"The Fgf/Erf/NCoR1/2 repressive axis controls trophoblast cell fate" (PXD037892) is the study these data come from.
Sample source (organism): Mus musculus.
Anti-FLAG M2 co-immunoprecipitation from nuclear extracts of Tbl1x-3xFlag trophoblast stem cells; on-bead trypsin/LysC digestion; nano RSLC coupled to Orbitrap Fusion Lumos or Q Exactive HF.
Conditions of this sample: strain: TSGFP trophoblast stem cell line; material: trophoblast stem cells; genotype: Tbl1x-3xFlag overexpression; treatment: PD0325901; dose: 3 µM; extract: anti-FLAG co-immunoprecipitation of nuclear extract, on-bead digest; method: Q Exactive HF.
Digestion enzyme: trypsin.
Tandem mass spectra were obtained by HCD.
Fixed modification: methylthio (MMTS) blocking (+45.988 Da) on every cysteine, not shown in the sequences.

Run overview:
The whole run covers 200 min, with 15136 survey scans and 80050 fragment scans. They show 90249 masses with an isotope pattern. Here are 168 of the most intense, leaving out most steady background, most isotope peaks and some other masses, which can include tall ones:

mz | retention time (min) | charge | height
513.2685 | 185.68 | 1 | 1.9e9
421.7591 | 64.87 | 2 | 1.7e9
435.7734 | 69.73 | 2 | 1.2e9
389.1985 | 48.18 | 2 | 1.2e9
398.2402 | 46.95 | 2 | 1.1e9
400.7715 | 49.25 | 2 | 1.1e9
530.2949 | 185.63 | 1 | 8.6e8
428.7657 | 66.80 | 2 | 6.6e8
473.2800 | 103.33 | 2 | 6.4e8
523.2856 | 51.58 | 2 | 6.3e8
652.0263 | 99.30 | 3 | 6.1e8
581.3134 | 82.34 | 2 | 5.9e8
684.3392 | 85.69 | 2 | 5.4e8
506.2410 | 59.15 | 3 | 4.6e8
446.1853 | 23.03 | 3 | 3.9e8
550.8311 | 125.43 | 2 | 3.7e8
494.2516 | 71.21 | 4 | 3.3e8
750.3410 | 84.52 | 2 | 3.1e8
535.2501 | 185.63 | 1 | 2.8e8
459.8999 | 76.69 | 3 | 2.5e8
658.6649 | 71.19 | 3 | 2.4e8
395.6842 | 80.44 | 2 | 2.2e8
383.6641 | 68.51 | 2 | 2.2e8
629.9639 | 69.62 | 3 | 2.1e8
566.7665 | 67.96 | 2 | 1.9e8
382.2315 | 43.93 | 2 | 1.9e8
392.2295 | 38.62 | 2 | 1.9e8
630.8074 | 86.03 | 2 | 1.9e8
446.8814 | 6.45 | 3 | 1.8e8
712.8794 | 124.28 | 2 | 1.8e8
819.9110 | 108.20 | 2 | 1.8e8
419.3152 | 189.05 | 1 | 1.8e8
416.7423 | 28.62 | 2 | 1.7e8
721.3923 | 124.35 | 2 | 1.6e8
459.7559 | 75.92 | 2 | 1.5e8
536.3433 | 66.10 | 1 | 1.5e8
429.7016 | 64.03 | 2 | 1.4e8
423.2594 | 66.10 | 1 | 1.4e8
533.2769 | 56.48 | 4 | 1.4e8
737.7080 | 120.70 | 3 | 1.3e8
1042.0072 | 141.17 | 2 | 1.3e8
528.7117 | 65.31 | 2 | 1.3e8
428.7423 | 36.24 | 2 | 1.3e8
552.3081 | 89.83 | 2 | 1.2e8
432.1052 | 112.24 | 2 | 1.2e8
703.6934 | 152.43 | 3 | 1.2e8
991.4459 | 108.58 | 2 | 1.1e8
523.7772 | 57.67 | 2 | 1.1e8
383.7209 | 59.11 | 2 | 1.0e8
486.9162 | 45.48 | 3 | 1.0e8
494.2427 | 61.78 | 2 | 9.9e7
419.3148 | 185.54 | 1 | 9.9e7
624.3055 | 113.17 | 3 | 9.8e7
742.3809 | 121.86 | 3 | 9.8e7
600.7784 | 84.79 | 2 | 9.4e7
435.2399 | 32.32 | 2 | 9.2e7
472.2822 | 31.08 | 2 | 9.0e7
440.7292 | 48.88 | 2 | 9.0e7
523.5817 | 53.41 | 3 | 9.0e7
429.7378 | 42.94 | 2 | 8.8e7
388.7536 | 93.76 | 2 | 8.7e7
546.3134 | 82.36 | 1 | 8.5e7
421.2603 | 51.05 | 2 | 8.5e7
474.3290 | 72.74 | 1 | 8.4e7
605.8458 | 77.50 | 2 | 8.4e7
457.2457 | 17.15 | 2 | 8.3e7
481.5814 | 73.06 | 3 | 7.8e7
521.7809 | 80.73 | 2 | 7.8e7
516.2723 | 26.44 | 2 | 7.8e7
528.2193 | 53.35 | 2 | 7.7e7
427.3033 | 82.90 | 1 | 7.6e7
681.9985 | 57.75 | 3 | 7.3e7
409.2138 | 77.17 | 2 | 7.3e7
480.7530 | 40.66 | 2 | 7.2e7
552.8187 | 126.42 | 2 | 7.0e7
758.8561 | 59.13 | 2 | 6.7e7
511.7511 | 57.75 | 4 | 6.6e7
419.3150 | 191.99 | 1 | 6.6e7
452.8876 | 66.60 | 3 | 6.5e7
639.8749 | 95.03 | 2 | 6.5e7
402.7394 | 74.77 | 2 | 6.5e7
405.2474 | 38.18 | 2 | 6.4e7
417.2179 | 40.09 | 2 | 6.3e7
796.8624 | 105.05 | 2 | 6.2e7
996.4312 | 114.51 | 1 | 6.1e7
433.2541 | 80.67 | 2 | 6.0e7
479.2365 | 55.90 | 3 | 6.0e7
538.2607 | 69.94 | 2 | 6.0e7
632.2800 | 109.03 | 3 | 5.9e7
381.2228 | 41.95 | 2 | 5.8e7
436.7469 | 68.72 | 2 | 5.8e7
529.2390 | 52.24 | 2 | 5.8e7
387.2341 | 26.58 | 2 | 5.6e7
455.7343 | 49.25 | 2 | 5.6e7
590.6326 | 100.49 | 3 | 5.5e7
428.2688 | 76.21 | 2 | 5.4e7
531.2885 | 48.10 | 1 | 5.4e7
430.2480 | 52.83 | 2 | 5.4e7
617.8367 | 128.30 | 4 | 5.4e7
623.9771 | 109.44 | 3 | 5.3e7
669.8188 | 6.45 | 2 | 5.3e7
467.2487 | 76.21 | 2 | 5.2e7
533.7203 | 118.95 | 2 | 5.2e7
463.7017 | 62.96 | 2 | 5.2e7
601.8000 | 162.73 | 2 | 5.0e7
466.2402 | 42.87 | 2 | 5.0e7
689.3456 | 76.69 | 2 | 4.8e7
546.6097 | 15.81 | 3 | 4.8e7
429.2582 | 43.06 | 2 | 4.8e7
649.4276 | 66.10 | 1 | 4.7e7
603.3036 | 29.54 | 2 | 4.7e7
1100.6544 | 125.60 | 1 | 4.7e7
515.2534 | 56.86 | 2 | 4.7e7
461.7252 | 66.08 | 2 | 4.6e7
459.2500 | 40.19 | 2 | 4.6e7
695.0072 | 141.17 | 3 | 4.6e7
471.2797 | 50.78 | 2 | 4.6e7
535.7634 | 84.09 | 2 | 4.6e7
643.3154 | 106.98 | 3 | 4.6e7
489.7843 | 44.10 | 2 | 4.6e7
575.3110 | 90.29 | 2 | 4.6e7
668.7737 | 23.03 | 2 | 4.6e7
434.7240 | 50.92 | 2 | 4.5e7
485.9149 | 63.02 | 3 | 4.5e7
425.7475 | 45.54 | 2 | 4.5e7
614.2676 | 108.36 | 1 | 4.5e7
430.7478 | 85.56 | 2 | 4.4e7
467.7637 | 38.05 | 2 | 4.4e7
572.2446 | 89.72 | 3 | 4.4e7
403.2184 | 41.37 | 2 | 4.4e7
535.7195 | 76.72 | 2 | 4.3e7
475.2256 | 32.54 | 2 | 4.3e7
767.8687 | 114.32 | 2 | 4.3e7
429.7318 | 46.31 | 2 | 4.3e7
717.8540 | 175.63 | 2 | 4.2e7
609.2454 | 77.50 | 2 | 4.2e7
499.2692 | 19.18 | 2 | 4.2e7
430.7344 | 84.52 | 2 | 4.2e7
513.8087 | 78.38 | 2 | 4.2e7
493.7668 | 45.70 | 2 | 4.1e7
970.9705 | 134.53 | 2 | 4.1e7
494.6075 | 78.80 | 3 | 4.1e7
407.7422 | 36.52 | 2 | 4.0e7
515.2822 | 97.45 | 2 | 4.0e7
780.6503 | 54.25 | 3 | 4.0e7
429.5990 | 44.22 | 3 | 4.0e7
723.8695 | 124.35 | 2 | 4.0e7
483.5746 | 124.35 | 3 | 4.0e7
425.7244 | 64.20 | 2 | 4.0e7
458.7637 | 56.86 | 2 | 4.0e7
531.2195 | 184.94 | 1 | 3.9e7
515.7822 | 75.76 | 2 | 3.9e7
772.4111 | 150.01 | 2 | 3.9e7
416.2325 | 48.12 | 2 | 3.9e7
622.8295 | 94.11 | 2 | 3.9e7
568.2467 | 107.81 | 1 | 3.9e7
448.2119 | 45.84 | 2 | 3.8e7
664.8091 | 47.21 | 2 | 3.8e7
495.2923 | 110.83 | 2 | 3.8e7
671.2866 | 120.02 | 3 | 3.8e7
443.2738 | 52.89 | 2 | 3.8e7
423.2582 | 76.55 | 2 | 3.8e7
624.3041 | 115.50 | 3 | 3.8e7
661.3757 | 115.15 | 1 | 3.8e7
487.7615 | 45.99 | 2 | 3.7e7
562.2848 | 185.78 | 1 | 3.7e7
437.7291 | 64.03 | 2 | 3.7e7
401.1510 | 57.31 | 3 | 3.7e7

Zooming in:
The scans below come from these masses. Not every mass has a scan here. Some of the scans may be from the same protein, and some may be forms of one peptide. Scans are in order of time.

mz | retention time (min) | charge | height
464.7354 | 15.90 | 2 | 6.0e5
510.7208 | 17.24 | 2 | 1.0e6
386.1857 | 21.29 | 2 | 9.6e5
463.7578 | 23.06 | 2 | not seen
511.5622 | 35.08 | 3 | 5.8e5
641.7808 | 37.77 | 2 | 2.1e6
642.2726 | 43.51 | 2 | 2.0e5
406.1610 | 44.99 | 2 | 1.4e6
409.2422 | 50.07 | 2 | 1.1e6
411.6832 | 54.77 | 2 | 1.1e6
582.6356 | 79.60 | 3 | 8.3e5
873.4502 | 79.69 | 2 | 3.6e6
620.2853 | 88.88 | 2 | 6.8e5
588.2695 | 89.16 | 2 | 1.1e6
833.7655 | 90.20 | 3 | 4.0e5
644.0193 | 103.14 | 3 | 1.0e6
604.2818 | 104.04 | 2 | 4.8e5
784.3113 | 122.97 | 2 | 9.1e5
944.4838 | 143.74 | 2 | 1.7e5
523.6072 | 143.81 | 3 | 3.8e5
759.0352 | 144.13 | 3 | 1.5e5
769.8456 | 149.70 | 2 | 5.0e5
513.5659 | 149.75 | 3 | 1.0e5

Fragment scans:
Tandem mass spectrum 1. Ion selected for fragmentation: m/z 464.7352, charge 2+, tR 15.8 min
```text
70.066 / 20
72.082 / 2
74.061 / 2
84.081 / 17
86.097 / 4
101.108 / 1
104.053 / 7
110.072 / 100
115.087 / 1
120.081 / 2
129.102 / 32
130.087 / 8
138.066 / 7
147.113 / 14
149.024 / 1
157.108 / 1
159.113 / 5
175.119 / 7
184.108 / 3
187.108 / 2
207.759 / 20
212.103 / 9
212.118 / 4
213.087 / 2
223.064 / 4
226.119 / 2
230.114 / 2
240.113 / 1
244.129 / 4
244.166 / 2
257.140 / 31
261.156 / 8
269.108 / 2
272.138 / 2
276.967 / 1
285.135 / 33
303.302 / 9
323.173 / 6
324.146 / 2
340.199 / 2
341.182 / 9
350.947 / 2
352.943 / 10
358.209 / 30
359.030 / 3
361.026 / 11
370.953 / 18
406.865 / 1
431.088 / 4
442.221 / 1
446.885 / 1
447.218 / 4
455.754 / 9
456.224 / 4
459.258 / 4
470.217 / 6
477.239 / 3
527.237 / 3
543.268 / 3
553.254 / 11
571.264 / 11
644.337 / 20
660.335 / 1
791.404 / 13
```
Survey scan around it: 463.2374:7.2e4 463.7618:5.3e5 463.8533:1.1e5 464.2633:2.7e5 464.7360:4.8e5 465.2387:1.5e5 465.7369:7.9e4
Peptide call: HFGQTPNK - high
Source protein: Regulation of nuclear pre-mRNA domain-containing protein 2 (Rprd2, Q6NXI6)
Interpreted peaks: 147.113: y1 +K | 261.156: y2 +N | 358.209: y3 +P | 459.258: y4 +T | 644.337: y6 +GQ | 791.404: y7 +F | 285.135: b2 +HF | 470.217: b4 +GQ | 571.264: b5 +T | 129.102: y1-H2O | 130.087: y1-NH3 | 244.129: y2-NH3 | 340.199: y3-H2O | 341.182: y3-NH3 | 324.146: b3-H2O | 553.254: b5-H2O | 257.140: a2 | 442.221: a4 | 543.268: a5 | 456.224: parent-NH3²⁺ | 184.108: int. PN-CO | 212.103: int. PN | 230.114: int. QT | 70.066: Imm-P | 74.061: Imm-T | 84.081: Imm-K-NH3 | 101.108: Imm-K | 110.072: Imm-H | 120.081: Imm-F

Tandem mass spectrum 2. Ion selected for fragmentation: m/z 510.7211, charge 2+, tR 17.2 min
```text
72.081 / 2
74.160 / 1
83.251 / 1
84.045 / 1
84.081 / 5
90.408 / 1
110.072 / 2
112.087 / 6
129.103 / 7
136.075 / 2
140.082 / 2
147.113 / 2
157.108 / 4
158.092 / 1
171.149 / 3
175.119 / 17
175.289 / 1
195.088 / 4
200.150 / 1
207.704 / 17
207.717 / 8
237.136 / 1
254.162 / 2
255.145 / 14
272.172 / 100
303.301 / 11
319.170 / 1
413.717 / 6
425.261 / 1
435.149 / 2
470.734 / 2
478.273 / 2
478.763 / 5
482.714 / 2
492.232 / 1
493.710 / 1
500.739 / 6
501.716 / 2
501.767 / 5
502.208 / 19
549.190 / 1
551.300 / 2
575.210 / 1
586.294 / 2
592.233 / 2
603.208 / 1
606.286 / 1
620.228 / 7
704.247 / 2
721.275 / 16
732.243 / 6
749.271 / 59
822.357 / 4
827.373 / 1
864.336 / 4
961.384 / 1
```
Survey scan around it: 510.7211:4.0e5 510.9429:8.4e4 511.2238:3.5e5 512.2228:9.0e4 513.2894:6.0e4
Peptide call: RCENAEPR - high
Source protein: Pre-mRNA-processing factor 6 (Prpf6, Q91YR7)
Interpreted peaks: 175.119: y1 +R | 272.172: y2 +P | 586.294: y5 +NAE | 864.336: y7 +CE | 435.149: b3 +RCE | 549.190: b4 +N | 620.228: b5 +A | 749.271: b6 +E | 157.108: y1-H2O | 158.092: y1-NH3 | 254.162: y2-H2O | 255.145: y2-NH3 | 603.208: b5-NH3 | 732.243: b6-NH3 | 592.233: a5 | 721.275: a6 | 501.716: parent-H2O²⁺ | 502.208: parent-NH3²⁺ | 84.045: Imm-E-H2O | 112.087: Imm-R-NH3

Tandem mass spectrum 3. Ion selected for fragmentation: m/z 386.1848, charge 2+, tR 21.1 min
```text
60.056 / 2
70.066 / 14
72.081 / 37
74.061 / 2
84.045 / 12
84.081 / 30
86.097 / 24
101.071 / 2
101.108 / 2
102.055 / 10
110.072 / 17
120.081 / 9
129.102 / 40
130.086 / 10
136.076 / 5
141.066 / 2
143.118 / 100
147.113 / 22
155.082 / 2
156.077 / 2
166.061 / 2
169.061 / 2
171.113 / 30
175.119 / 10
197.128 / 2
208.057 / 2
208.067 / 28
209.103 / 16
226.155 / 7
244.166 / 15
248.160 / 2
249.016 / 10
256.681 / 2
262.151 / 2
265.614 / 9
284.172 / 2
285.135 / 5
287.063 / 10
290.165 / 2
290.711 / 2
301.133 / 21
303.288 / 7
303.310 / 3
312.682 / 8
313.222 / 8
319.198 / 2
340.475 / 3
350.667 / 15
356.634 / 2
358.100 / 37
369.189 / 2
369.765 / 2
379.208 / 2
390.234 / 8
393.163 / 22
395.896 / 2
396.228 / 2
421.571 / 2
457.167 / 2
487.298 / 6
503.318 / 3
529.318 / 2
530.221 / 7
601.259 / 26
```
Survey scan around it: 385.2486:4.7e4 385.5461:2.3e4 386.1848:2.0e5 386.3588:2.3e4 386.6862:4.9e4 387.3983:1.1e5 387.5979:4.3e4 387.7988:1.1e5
Peptide call: AVAHCPK - high
Source protein: Pre-mRNA-processing factor 6 (Prpf6, Q91YR7)
Interpreted peaks: 147.113: y1 +K | 244.166: y2 +P | 393.163: y3 +C | 530.221: y4 +H | 265.614: y4²⁺ | 601.259: y5 +A | 301.133: y5²⁺ | 350.667: y6²⁺ +V | 171.113: b2 +AV | 379.208: b4 +AH | 129.102: y1-H2O | 130.086: y1-NH3 | 226.155: y2-H2O | 143.118: a2 | 209.103: int. AH | 287.063: int. HC | 358.100: int. AHC | 457.167: int. VAHC | 70.066: Imm-P | 72.081: Imm-V | 84.081: Imm-K-NH3 | 101.108: Imm-K | 110.072: Imm-H

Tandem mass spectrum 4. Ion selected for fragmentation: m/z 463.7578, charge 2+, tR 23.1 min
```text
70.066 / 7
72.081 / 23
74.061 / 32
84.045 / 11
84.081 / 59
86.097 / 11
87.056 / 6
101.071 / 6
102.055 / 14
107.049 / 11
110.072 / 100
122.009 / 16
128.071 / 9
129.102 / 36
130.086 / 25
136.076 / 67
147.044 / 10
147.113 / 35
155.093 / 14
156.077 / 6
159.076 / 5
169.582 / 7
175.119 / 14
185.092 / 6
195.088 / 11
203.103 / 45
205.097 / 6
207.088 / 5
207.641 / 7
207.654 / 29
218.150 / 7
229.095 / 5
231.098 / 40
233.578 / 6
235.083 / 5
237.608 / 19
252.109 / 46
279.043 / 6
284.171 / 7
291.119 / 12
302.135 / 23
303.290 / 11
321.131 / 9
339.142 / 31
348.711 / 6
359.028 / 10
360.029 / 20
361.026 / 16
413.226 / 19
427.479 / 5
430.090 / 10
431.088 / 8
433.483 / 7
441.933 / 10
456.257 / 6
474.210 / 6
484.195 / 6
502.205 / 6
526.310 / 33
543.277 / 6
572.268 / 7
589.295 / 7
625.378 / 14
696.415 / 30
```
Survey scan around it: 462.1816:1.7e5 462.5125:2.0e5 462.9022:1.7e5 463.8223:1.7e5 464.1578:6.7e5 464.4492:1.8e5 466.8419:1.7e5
Peptide call: TEAVLTHR - high
Source protein: KAT8 regulatory NSL complex subunit 3 (Kansl3, A2RSY1)
Interpreted peaks: 175.119: y1 +R | 413.226: y3 +TH | 526.310: y4 +L | 625.378: y5 +V | 696.415: y6 +A | 348.711: y6²⁺ | 231.098: b2 +TE | 302.135: b3 +A | 74.061: a1 | 203.103: a2 | 72.081: Imm-V | 84.045: Imm-E-H2O | 86.097: Imm-L/I | 102.055: Imm-E | 110.072: Imm-H

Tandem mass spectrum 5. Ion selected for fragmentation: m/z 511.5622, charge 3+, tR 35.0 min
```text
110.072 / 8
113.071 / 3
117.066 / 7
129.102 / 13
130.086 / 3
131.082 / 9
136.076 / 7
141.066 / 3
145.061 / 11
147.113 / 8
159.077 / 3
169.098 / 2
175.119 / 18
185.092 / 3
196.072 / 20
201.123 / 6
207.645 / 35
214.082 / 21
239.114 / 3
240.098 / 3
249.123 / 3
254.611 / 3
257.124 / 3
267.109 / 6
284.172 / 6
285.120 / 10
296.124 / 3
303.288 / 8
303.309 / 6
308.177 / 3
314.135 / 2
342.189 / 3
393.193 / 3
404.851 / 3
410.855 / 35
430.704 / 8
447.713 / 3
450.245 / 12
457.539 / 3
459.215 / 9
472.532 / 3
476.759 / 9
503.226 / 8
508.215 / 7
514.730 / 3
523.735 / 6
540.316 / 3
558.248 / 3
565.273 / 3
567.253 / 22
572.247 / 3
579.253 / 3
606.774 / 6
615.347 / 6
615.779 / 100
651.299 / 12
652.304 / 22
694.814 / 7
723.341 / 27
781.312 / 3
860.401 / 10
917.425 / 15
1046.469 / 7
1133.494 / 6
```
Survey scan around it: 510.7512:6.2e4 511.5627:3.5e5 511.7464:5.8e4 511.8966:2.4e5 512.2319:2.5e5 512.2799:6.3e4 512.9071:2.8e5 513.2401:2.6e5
Peptide call: GSSAPSEGHASDFQR - high
Source protein: Regulation of nuclear pre-mRNA domain-containing protein 2 (Rprd2, Q6NXI6)
Interpreted peaks: 175.119: y1 +R | 450.245: y3 +FQ | 565.273: y4 +D | 652.304: y5 +S | 723.341: y6 +A | 860.401: y7 +H | 430.704: y7²⁺ | 917.425: y8 +G | 459.215: y8²⁺ | 1046.469: y9 +E | 523.735: y9²⁺ | 1133.494: y10 +S | 567.253: y10²⁺ | 615.779: y11²⁺ +P | 651.299: y12²⁺ +A | 694.814: y13²⁺ +S | 145.061: b2 +GS | 514.730: y9-H2O²⁺ | 558.248: y10-H2O²⁺ | 606.774: y11-H2O²⁺ | 214.082: b3-H2O | 285.120: b4-H2O | 117.066: a2 | 131.082: int. SA-CO | 141.066: int. SA-H2O | 159.077: int. SA | 169.098: int. AP | 185.092: int. PS | 296.124: int. PSE-H2O | 314.135: int. PSE | 508.215: int. PSEGH | 579.253: int. PSEGHA | 110.072: Imm-H

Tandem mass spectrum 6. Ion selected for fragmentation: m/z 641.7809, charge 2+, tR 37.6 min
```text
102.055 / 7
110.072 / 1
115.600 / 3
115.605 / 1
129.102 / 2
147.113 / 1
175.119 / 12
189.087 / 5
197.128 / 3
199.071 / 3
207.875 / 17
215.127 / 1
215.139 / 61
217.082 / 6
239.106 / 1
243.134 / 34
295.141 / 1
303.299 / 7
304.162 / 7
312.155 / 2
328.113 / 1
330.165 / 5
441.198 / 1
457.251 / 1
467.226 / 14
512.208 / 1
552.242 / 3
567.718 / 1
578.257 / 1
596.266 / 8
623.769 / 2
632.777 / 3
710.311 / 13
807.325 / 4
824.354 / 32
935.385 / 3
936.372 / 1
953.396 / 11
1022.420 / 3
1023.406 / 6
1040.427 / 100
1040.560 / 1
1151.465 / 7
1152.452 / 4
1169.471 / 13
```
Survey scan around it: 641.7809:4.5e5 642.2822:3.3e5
Peptide call: LESENNEYER - high
Source protein: Pre-mRNA-processing factor 6 (Prpf6, Q91YR7)
Interpreted peaks: 175.119: y1 +R | 304.162: y2 +E | 467.226: y3 +Y | 596.266: y4 +E | 710.311: y5 +N | 824.354: y6 +N | 953.396: y7 +E | 1040.427: y8 +S | 1169.471: y9 +E | 243.134: b2 +LE | 330.165: b3 +S | 578.257: y4-H2O | 807.325: y6-NH3 | 935.385: y7-H2O | 936.372: y7-NH3 | 1022.420: y8-H2O | 1023.406: y8-NH3 | 512.208: y8-NH3²⁺ | 1151.465: y9-H2O | 1152.452: y9-NH3 | 312.155: b3-H2O | 441.198: b4-H2O | 215.139: a2 | 632.777: parent-H2O²⁺ | 189.087: int. ES-CO | 199.071: int. ES-H2O | 217.082: int. ES | 102.055: Imm-E

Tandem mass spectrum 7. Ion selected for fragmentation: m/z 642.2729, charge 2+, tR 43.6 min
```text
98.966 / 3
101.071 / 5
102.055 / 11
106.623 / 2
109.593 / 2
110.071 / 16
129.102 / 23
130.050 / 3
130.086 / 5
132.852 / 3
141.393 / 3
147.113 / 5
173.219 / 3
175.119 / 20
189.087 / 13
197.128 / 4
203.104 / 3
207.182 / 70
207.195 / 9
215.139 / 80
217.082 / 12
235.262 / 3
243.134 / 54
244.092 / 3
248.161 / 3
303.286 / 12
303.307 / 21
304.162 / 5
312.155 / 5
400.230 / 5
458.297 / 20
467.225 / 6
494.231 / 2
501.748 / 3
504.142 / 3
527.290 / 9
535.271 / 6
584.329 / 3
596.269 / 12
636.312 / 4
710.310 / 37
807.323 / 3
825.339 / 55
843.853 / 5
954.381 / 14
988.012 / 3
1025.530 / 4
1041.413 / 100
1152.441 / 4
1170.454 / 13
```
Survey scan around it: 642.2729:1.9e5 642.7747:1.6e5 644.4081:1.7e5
Against scan 6, this peptide measures about 0.98 Da heavier. Recurring here: that scan's b2, y1, y2, y3, y4 and y5. Moved by the same mass: scan 6's y6 to 825.339, y7 to 954.381, y8 to 1041.413, y9 to 1170.454.
Peptide call: LESEN(deam)NEYER - high
Source protein: Pre-mRNA-processing factor 6 (Prpf6, Q91YR7)
Interpreted peaks: 175.119: y1 +R | 304.162: y2 +E | 467.225: y3 +Y | 596.269: y4 +E | 710.310: y5 +N | 825.339: y6 +N(deam) | 954.381: y7 +E | 1041.413: y8 +S | 1170.454: y9 +E | 243.134: b2 +LE | 807.323: y6-H2O | 1152.441: y9-H2O | 312.155: b3-H2O | 215.139: a2 | 189.087: int. ES-CO | 217.082: int. ES | 244.092: int. NE | 102.055: Imm-E

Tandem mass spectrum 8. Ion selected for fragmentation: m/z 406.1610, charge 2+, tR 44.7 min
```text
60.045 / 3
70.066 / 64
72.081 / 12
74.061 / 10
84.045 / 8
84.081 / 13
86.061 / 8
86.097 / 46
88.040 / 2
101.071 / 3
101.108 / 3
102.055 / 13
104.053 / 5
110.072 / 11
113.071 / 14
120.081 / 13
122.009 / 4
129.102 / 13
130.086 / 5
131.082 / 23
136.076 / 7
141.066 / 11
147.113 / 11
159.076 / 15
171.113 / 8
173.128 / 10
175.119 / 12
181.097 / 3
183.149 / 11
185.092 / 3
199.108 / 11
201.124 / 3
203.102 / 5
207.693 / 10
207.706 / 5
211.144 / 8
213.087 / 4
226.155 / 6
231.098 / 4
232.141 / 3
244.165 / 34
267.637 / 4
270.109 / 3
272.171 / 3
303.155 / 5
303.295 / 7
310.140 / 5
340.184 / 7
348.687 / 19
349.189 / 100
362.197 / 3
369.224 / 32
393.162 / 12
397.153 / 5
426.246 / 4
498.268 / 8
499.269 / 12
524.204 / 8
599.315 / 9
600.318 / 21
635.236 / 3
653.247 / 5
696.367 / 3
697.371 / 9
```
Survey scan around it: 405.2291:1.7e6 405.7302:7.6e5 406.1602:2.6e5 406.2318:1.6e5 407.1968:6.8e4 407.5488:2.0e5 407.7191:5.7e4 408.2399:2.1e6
Peptide call: GTEMCPK - high
Source protein: Pre-mRNA-processing factor 6 (Prpf6, Q91YR7)
Interpreted peaks: 147.113: y1 +K | 244.165: y2 +P | 393.162: y3 +C | 524.204: y4 +M | 653.247: y5 +E | 159.076: b2 +GT | 129.102: y1-H2O | 130.086: y1-NH3 | 226.155: y2-H2O | 635.236: y5-H2O | 141.066: b2-H2O | 270.109: b3-H2O | 131.082: a2 | 397.153: parent-H2O²⁺ | 70.066: Imm-P | 74.061: Imm-T | 84.045: Imm-E-H2O | 84.081: Imm-K-NH3 | 101.108: Imm-K | 102.055: Imm-E | 104.053: Imm-M

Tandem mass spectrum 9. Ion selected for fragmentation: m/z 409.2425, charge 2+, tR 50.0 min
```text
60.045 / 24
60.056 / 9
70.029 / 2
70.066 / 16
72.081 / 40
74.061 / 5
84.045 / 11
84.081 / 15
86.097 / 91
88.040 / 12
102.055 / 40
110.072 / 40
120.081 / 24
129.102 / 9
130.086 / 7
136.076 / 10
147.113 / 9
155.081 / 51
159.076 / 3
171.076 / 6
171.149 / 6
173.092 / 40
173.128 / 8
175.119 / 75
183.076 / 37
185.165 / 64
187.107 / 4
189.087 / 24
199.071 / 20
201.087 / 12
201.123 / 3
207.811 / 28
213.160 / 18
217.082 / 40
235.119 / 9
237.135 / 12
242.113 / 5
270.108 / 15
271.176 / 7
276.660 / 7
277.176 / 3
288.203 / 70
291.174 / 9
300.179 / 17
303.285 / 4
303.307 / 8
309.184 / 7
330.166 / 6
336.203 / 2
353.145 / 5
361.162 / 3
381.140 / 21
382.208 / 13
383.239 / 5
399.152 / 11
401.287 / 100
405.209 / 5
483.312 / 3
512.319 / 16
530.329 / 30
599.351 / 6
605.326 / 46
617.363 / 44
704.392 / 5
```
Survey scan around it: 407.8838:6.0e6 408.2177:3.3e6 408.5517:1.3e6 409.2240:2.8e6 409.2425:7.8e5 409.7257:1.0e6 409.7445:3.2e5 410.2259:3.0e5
Peptide call: TVSELLR - low / TVSEILR - low
These differ only by I and L, which have the same mass.
Source protein: snRNA-activating protein complex subunit 4 (Snapc4, Q8BP86) (or a close relative)
Interpreted peaks (top candidate): 175.119: y1 +R | 288.203: y2 +L | 401.287: y3 +L | 530.329: y4 +E | 617.363: y5 +S | 309.184: y5²⁺ | 201.123: b2 +TV | 271.176: y2-NH3 | 512.319: y4-H2O | 599.351: y5-H2O | 300.179: y5-H2O²⁺ | 74.061: a1 | 173.128: a2 | 330.166: int. SEL | 60.045: Imm-S | 72.081: Imm-V | 84.045: Imm-E-H2O | 86.097: Imm-L/I | 102.055: Imm-E

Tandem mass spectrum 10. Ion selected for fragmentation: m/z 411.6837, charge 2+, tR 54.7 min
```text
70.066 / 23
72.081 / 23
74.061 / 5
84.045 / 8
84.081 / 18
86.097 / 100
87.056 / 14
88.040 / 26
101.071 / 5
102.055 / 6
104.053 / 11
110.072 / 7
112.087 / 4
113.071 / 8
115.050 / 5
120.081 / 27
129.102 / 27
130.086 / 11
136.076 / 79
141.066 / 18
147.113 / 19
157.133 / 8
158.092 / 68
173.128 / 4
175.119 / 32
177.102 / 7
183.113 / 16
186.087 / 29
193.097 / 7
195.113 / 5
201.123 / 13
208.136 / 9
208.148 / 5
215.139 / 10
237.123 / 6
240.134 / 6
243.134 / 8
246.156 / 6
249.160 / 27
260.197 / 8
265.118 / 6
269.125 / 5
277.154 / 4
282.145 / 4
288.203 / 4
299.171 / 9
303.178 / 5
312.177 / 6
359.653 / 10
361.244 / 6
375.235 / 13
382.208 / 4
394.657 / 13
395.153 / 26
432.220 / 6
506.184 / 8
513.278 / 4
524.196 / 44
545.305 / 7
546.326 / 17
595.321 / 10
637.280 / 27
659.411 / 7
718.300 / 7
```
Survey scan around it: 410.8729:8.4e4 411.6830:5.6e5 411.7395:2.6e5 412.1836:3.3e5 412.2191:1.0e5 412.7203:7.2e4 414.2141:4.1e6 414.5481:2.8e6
Peptide call: NALECAR - high
Source protein: Pre-mRNA-processing factor 6 (Prpf6, Q91YR7)
Interpreted peaks: 175.119: y1 +R | 246.156: y2 +A | 395.153: y3 +C | 524.196: y4 +E | 637.280: y5 +L | 186.087: b2 +NA | 299.171: b3 +L | 506.184: y4-H2O | 282.145: b3-NH3 | 87.056: a1 | 158.092: a2 | 84.045: Imm-E-H2O | 86.097: Imm-L/I | 102.055: Imm-E | 112.087: Imm-R-NH3

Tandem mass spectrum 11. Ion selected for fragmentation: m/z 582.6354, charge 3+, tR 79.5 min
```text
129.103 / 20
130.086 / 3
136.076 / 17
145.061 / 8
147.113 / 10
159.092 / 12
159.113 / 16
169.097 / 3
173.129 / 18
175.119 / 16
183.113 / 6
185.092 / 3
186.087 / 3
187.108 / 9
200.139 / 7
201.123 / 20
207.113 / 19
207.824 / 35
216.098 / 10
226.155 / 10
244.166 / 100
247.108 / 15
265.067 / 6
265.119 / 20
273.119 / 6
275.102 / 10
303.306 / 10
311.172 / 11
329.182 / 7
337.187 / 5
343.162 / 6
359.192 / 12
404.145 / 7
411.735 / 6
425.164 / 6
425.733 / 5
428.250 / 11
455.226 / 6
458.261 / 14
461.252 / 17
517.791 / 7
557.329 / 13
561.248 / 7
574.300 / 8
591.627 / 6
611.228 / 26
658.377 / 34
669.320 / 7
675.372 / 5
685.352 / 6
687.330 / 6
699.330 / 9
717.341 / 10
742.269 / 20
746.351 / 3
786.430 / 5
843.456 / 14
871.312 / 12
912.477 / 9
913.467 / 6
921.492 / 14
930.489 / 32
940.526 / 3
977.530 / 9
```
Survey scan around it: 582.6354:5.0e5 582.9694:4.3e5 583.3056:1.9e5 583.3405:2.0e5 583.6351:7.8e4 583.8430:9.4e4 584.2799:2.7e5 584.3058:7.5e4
Peptide call: LSQVSDSVSGQTVVDPK - high
Source protein: Pre-mRNA-processing factor 6 (Prpf6, Q91YR7)
Interpreted peaks: 147.113: y1 +K | 244.166: y2 +P | 359.192: y3 +D | 458.261: y4 +V | 557.329: y5 +V | 658.377: y6 +T | 786.430: y7 +Q | 843.456: y8 +G | 930.489: y9 +S | 201.123: b2 +LS | 329.182: b3 +Q | 428.250: b4 +V | 717.341: b7 +SDS | 129.103: y1-H2O | 130.086: y1-NH3 | 226.155: y2-H2O | 912.477: y9-H2O | 913.467: y9-NH3 | 183.113: b2-H2O | 311.172: b3-H2O | 699.330: b7-H2O | 173.129: a2 | 145.061: int. SG | 159.113: int. VS-CO | 169.097: int. VS-H2O | 186.087: int. GQ | 187.108: int. VS | 216.098: int. SQ | 273.119: int. SGQ

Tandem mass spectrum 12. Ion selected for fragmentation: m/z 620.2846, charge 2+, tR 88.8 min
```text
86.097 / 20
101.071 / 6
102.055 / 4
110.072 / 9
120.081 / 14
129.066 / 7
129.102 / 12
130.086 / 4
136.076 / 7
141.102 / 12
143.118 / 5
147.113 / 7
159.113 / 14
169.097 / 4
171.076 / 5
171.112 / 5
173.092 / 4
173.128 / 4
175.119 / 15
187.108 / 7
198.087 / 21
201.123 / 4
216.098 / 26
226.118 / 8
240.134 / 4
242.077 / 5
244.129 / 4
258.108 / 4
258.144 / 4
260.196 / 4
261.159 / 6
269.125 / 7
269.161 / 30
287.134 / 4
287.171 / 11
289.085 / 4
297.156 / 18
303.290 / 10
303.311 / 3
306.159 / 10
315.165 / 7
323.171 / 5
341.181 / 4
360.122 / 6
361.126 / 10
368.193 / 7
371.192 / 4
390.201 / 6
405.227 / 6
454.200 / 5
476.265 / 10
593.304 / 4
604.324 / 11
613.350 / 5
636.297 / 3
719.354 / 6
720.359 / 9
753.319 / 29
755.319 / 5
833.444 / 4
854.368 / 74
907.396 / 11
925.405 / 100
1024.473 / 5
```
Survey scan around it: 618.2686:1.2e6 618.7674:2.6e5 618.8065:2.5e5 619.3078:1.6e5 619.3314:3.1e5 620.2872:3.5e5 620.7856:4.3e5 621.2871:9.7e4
Peptide call: AGSVATCQAVMR - high
Source protein: Pre-mRNA-processing factor 6 (Prpf6, Q91YR7)
Interpreted peaks: 175.119: y1 +R | 306.159: y2 +M | 405.227: y3 +V | 476.265: y4 +A | 604.324: y5 +Q | 753.319: y6 +C | 854.368: y7 +T | 925.405: y8 +A | 1024.473: y9 +V | 129.066: b2 +AG | 216.098: b3 +S | 315.165: b4 +V | 907.396: y8-H2O | 454.200: y8-H2O²⁺ | 198.087: b3-H2O | 297.156: b4-H2O | 368.193: b5-H2O | 101.071: a2 | 287.171: a4 | 143.118: int. VA-CO | 159.113: int. SV-CO | 169.097: int. SV-H2O | 171.112: int. VA | 173.092: int. AT | 187.108: int. SV | 226.118: int. GSV-H2O | 240.134: int. SVA-H2O | 244.129: int. GSV | 258.144: int. SVA

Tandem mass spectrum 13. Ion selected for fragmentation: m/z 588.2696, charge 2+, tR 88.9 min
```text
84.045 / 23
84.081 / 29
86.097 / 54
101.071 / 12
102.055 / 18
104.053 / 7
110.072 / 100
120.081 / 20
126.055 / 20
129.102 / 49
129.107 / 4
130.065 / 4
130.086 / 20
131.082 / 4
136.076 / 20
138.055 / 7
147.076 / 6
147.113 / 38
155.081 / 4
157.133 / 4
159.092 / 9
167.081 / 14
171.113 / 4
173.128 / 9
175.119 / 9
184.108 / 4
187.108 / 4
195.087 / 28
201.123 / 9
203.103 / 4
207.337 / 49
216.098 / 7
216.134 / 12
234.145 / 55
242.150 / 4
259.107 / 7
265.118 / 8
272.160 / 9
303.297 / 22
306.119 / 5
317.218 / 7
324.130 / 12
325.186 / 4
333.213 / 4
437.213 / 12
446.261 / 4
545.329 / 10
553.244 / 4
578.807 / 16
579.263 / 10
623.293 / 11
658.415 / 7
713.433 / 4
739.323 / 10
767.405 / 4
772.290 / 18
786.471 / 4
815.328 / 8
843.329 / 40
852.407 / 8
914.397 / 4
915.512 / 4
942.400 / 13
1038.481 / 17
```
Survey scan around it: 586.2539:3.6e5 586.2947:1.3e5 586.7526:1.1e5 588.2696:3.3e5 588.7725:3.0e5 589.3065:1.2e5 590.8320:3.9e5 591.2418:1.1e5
Peptide call: HGELWCAVSK - high
Source protein: Pre-mRNA-processing factor 6 (Prpf6, Q91YR7)
Interpreted peaks: 147.113: y1 +K | 234.145: y2 +S | 333.213: y3 +V | 553.244: y5 +CA | 739.323: y6 +W | 852.407: y7 +L | 1038.481: y9 +GE | 195.087: b2 +HG | 324.130: b3 +E | 437.213: b4 +L | 623.293: b5 +W | 772.290: b6 +C | 843.329: b7 +A | 942.400: b8 +V | 129.102: y1-H2O | 130.086: y1-NH3 | 216.134: y2-H2O | 306.119: b3-H2O | 815.328: a7 | 914.397: a8 | 579.263: parent-H2O²⁺ | 171.113: int. AV | 187.108: int. VS | 84.045: Imm-E-H2O | 84.081: Imm-K-NH3 | 86.097: Imm-L/I | 102.055: Imm-E | 110.072: Imm-H | 159.092: Imm-W

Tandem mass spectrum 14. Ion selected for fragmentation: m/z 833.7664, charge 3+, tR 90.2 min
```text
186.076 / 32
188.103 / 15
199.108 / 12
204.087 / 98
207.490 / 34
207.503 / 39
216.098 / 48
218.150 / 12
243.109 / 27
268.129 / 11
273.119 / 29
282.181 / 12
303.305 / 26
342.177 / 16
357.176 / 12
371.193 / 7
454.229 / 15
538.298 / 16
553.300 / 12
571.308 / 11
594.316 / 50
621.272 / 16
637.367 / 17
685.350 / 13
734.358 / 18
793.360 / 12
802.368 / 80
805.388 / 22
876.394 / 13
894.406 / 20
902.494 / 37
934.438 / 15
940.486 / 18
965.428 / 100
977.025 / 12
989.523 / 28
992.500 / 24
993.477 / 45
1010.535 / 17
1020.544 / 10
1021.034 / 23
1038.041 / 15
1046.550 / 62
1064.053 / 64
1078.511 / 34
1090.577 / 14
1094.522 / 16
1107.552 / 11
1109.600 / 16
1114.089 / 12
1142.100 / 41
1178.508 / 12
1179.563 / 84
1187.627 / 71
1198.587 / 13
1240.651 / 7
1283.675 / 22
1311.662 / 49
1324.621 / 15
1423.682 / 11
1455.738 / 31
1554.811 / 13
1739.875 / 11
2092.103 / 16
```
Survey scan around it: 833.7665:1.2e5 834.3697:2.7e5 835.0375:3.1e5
Peptide call: NTGVSSASRPSPGIPTSPSNLSSGLK selected as M+1 - fairly high
Source protein: Regulation of nuclear pre-mRNA domain-containing protein 2 (Rprd2, Q6NXI6)
Interpreted peaks: 902.494: y9 | 989.523: y10 +S | 1090.577: y11 +T | 1187.627: y12 +P | 594.316: y12²⁺ | 977.025: y20²⁺ | 1020.544: y21²⁺ +S | 1064.053: y22²⁺ +S | 1142.100: y24²⁺ +GV | 216.098: b2 +NT | 273.119: b3 +G | 1198.587: b13 | 1311.662: b14 +I | 1283.675: y13-NH3 | 188.103: a2 | 553.300: int. PGIPTS

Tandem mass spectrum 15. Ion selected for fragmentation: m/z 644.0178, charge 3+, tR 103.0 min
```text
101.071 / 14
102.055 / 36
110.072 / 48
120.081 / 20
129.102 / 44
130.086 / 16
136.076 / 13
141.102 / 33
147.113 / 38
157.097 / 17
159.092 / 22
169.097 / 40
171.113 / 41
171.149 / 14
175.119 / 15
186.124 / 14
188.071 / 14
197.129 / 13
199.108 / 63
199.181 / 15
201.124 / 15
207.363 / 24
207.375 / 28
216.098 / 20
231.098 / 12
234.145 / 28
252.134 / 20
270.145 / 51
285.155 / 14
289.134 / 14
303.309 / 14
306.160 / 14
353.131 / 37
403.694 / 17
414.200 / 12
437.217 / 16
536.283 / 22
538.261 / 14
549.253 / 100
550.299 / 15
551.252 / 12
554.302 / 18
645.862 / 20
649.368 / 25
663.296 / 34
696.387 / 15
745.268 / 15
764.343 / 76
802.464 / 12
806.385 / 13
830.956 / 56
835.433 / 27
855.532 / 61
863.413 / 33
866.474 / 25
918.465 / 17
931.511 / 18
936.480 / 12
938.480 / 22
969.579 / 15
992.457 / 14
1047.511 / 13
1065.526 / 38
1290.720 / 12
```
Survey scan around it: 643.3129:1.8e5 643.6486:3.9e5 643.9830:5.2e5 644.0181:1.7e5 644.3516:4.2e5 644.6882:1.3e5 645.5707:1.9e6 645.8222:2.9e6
Peptide call: TPAPATTPSHNPLANILSK - fairly high
Source protein: Regulation of nuclear pre-mRNA domain-containing protein 2 (Rprd2, Q6NXI6)
Interpreted peaks: 147.113: y1 +K | 234.145: y2 +S | 855.532: y8 | 969.579: y9 +N | 1290.720: y12 +PSH | 645.862: y12²⁺ | 696.387: y13²⁺ +T | 830.956: y16²⁺ +PAT | 554.302: y16³⁺ | 866.474: y17²⁺ +A | 199.108: b2 +TP | 270.145: b3 +A | 538.261: b11²⁺ | 129.102: y1-H2O | 130.086: y1-NH3 | 252.134: b3-H2O | 171.113: a2 | 110.072: Imm-H
Likely interfering peptide: VGIEHIGETEVTNPVGCK (3+), giving 157.097: b2 | 353.131: y3 | 536.283: b5 | 549.253: y5 | 649.368: b6 | 663.296: y6 | 764.343: y7 | 835.433: b8 | 863.413: y8 | 936.480: b9 | 992.457: y9 | 1065.526: b10

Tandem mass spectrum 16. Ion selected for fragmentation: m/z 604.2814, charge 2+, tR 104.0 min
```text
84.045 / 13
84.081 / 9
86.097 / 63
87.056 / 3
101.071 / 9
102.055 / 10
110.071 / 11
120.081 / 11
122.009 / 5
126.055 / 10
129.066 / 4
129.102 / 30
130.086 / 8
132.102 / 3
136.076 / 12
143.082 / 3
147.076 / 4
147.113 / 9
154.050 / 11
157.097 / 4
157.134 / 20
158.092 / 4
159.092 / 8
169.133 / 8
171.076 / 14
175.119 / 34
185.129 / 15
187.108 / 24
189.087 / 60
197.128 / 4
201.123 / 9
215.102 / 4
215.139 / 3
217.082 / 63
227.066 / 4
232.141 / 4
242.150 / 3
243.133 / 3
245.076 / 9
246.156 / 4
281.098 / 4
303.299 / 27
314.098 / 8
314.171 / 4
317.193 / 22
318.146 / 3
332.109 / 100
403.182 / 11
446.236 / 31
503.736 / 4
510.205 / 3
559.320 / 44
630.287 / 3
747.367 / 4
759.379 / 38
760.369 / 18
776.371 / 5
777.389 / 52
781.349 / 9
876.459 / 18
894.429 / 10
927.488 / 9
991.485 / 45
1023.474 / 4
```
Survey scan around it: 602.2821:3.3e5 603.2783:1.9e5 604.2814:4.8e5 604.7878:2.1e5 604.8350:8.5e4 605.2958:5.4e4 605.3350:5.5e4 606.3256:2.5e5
Peptide call: SEDVW(diox)LEAAR - fairly high
Source protein: Pre-mRNA-processing factor 6 (Prpf6, Q91YR7)
Interpreted peaks: 175.119: y1 +R | 246.156: y2 +A | 317.193: y3 +A | 446.236: y4 +E | 559.320: y5 +L | 777.389: y6 +W(diox) | 876.459: y7 +V | 991.485: y8 +D | 217.082: b2 +SE | 332.109: b3 +D | 158.092: y1-NH3 | 759.379: y6-H2O | 760.369: y6-NH3 | 314.098: b3-H2O | 189.087: a2 | 143.082: int. AA | 187.108: int. DV-CO | 215.102: int. DV | 215.139: int. LE-CO | 227.066: int. ED-H2O | 243.133: int. LE | 245.076: int. ED | 314.171: int. LEA | 318.146: int. VW(diox) | 84.045: Imm-E-H2O | 86.097: Imm-L/I | 102.055: Imm-E | 159.092: Imm-W

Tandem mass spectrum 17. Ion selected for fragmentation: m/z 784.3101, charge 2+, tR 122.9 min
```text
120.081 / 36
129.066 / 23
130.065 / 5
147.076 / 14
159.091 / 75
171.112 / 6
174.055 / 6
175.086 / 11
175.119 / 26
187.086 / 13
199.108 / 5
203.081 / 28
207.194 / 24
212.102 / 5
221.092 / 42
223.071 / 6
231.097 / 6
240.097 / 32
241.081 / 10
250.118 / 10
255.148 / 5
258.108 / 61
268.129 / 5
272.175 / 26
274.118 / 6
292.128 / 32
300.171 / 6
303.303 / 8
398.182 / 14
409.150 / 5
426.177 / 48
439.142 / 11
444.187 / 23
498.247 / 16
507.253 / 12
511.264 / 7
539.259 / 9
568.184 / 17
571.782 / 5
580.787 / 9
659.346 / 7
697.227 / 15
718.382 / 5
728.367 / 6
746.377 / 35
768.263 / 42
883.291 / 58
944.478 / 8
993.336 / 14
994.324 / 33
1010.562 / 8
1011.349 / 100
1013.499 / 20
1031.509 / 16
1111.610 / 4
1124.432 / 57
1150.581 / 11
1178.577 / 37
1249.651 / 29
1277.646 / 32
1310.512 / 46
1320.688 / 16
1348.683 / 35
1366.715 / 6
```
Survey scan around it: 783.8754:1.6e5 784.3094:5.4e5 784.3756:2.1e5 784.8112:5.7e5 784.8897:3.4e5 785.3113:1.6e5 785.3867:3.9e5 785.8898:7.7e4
Peptide call: EQWIQDAEECDR - high
Source protein: Pre-mRNA-processing factor 6 (Prpf6, Q91YR7)
Interpreted peaks: 175.119: y1 +R | 439.142: y3 +CD | 568.184: y4 +E | 697.227: y5 +E | 768.263: y6 +A | 883.291: y7 +D | 1011.349: y8 +Q | 1124.432: y9 +I | 1310.512: y10 +W | 258.108: b2 +EQ | 444.187: b3 +W | 993.336: y8-H2O | 994.324: y8-NH3 | 240.097: b2-H2O | 241.081: b2-NH3 | 426.177: b3-H2O | 539.259: b4-H2O | 272.175: int. WI-CO | 300.171: int. WI | 159.091: Imm-W

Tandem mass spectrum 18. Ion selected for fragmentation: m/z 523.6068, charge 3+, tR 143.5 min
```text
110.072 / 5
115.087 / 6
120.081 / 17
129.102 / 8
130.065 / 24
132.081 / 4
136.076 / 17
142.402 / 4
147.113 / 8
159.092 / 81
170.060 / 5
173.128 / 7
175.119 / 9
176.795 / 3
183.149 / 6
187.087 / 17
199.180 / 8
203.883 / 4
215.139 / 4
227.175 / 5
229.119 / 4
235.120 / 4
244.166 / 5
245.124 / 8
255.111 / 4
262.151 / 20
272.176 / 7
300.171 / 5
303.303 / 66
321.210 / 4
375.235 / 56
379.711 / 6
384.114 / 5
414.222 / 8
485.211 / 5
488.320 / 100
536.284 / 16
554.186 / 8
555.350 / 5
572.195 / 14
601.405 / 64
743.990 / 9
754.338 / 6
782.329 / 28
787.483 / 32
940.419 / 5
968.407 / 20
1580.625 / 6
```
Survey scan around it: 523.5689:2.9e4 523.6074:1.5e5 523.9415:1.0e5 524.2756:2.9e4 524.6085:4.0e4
Peptide call: CPHSTPLWLLLSR - high
Source protein: Pre-mRNA-processing factor 6 (Prpf6, Q91YR7)
Interpreted peaks: 175.119: y1 +R | 262.151: y2 +S | 375.235: y3 +L | 488.320: y4 +L | 601.405: y5 +L | 787.483: y6 +W | 384.114: b3 +CPH | 572.195: b5 +ST | 782.329: b7 +PL | 968.407: b8 +W | 245.124: y2-NH3 | 554.186: b5-H2O | 754.338: a7 | 940.419: a8 | 199.180: int. LL-CO | 227.175: int. LL | 235.120: int. PH | 272.176: int. LW-CO | 300.171: int. LW | 110.072: Imm-H | 159.092: Imm-W

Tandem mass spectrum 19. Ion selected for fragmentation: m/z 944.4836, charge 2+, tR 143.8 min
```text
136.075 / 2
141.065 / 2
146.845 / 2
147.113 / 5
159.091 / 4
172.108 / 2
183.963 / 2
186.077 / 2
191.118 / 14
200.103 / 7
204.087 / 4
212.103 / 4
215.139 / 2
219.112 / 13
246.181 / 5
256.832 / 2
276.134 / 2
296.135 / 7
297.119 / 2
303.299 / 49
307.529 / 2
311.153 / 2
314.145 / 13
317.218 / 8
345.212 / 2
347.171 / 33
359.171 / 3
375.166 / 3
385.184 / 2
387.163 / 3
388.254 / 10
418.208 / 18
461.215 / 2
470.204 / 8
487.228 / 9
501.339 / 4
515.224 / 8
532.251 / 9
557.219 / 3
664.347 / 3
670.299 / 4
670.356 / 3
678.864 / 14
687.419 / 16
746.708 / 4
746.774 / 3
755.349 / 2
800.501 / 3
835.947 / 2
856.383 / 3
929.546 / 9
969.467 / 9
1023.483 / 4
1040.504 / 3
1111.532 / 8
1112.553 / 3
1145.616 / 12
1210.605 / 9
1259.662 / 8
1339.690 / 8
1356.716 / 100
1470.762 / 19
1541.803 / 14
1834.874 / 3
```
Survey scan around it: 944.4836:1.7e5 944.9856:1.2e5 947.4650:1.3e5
Peptide call: AFQANPNSEEIWLAAVK - high
Source protein: Pre-mRNA-processing factor 6 (Prpf6, Q91YR7)
Interpreted peaks: 147.113: y1 +K | 246.181: y2 +V | 317.218: y3 +A | 388.254: y4 +A | 501.339: y5 +L | 687.419: y6 +W | 800.501: y7 +I | 929.546: y8 +E | 1145.616: y10 +SE | 1259.662: y11 +N | 1356.716: y12 +P | 678.864: y12²⁺ | 1470.762: y13 +N | 1541.803: y14 +A | 219.112: b2 +AF | 347.171: b3 +Q | 418.208: b4 +A | 532.251: b5 +N | 1339.690: y12-NH3 | 515.224: b5-NH3 | 191.118: a2 | 172.108: int. QA-CO | 200.103: int. QA | 212.103: int. NP | 276.134: int. FQ | 314.145: int. QAN | 461.215: int. FQAN | 557.219: int. PNSEE | 670.299: int. PNSEEI | 159.091: Imm-W

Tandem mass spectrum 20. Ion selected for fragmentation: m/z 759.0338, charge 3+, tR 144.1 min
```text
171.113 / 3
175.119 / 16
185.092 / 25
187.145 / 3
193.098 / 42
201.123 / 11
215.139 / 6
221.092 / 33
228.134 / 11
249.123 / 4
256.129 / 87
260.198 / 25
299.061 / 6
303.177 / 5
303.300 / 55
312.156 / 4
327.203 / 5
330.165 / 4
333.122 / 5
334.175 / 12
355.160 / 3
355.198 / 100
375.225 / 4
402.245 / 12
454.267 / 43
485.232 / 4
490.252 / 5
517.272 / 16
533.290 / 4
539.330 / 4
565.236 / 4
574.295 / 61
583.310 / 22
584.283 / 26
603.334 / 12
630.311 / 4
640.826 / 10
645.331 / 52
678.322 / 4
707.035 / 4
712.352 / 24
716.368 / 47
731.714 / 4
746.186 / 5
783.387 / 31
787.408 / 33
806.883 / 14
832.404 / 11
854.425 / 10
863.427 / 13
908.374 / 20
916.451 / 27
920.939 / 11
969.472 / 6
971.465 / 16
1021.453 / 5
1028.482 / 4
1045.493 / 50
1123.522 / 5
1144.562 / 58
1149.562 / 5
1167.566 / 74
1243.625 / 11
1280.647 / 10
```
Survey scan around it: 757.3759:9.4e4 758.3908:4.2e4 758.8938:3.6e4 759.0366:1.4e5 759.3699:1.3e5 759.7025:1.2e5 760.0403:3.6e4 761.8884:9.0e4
Peptide call: GYLTDLNSMIPTHGGDIN(deam)DIK - high
Source protein: Pre-mRNA-processing factor 6 (Prpf6, Q91YR7)
Interpreted peaks: 260.198: y2 +IK | 375.225: y3 +D | 490.252: y4 +N(deam) | 603.334: y5 +I | 832.404: y8 +GGD | 969.472: y9 +H | 485.232: y9²⁺ | 1167.566: y11 +PT | 584.283: y11²⁺ | 1280.647: y12 +I | 640.826: y12²⁺ | 806.883: y15²⁺ +NSM | 863.427: y16²⁺ +L | 920.939: y17²⁺ +D | 971.465: y18²⁺ +T | 221.092: b2 +GY | 334.175: b3 +L | 1149.562: y11-H2O | 854.425: y16-H2O²⁺ | 645.331: b6-H2O | 193.098: a2 | 312.156: int. LTD-H2O | 330.165: int. LTD | 333.122: int. NSM | 565.236: int. PTHGGD

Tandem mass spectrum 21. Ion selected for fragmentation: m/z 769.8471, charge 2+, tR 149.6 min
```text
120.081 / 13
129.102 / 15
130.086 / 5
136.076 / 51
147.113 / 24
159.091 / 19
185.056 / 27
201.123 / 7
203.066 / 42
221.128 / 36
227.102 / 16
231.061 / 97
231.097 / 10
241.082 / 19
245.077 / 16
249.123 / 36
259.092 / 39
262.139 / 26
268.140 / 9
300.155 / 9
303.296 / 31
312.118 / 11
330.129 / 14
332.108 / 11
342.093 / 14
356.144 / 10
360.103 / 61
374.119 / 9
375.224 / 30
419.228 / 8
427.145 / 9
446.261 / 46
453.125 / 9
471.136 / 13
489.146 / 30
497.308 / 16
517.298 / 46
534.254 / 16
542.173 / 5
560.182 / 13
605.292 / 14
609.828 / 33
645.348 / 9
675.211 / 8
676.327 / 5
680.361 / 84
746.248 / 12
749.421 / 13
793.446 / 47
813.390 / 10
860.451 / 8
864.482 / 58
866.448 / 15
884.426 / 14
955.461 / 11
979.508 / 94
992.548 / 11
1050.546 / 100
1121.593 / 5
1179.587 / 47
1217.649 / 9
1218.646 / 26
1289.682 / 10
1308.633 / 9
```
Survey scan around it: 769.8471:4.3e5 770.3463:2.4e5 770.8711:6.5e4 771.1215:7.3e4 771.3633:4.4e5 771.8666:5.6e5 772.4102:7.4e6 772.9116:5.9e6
Peptide call: DDEEADAIYAALDK - high
Source protein: Pre-mRNA-processing factor 6 (Prpf6, Q91YR7)
Interpreted peaks: 147.113: y1 +K | 262.139: y2 +D | 375.224: y3 +L | 446.261: y4 +A | 517.298: y5 +A | 680.361: y6 +Y | 793.446: y7 +I | 864.482: y8 +A | 979.508: y9 +D | 1050.546: y10 +A | 1179.587: y11 +E | 1308.633: y12 +E | 231.061: b2 +DD | 360.103: b3 +E | 489.146: b4 +E | 560.182: b5 +A | 675.211: b6 +D | 746.248: b7 +A | 129.102: y1-H2O | 130.086: y1-NH3 | 342.093: b3-H2O | 471.136: b4-H2O | 542.173: b5-H2O | 203.066: a2 | 332.108: a3 | 231.097: int. EE-CO | 241.082: int. EE-H2O | 245.077: int. DE | 259.092: int. EE | 300.155: int. DAI | 312.118: int. EEA-H2O | 330.129: int. EEA | 374.119: int. DEE | 419.228: int. AIYA | 136.076: Imm-Y

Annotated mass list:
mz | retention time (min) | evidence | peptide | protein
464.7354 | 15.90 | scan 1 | HFGQTPNK | Rprd2
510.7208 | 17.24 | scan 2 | RCENAEPR | Prpf6
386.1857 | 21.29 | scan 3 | AVAHCPK | Prpf6
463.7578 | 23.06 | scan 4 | TEAVLTHR | Kansl3
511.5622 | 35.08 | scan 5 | GSSAPSEGHASDFQR | Rprd2
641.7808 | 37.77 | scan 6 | LESENNEYER | Prpf6
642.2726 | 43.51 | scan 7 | LESEN(deam)NEYER | Prpf6
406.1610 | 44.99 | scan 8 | GTEMCPK | Prpf6
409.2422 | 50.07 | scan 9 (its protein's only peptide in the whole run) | TVSELLR (I or L uncertain) | Snapc4 (or a close relative) (rests on one peptide)
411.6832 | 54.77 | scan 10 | NALECAR | Prpf6
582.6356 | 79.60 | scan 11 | LSQVSDSVSGQTVVDPK | Prpf6
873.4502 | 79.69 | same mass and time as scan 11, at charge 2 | LSQVSDSVSGQTVVDPK | Prpf6
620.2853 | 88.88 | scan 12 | AGSVATCQAVMR | Prpf6
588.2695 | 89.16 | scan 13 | HGELWCAVSK | Prpf6
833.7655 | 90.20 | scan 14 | NTGVSSASRPSPGIPTSPSNLSSGLK selected as M+1 | Rprd2
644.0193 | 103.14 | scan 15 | TPAPATTPSHNPLANILSK | Rprd2
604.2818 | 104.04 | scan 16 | SEDVW(diox)LEAAR | Prpf6
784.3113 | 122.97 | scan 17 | EQWIQDAEECDR | Prpf6
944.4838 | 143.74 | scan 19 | AFQANPNSEEIWLAAVK | Prpf6
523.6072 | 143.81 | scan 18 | CPHSTPLWLLLSR | Prpf6
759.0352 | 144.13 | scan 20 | GYLTDLNSMIPTHGGDIN(deam)DIK | Prpf6
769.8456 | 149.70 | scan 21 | DDEEADAIYAALDK | Prpf6
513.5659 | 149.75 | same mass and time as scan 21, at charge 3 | DDEEADAIYAALDK | Prpf6

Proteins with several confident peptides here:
- Scans 1, 5, 14 and 15: 4 peptides of Regulation of nuclear pre-mRNA domain-containing protein 2 (Rprd2, Q6NXI6). These scans cover residues 488-532, 715-729 and 1044-1051 of its 1469 residues.
- Scans 2, 3, 6, 7, 8, 10, 11, 12, 13, 16, 17, 18, 19, 20 and 21: 14 peptides of Pre-mRNA-processing factor 6 (Prpf6, Q91YR7). These scans cover residues 97-110, 255-292, 335-351, 504-527, 554-560, 600-606, 634-660, 739-751 and 900-917 of its 941 residues.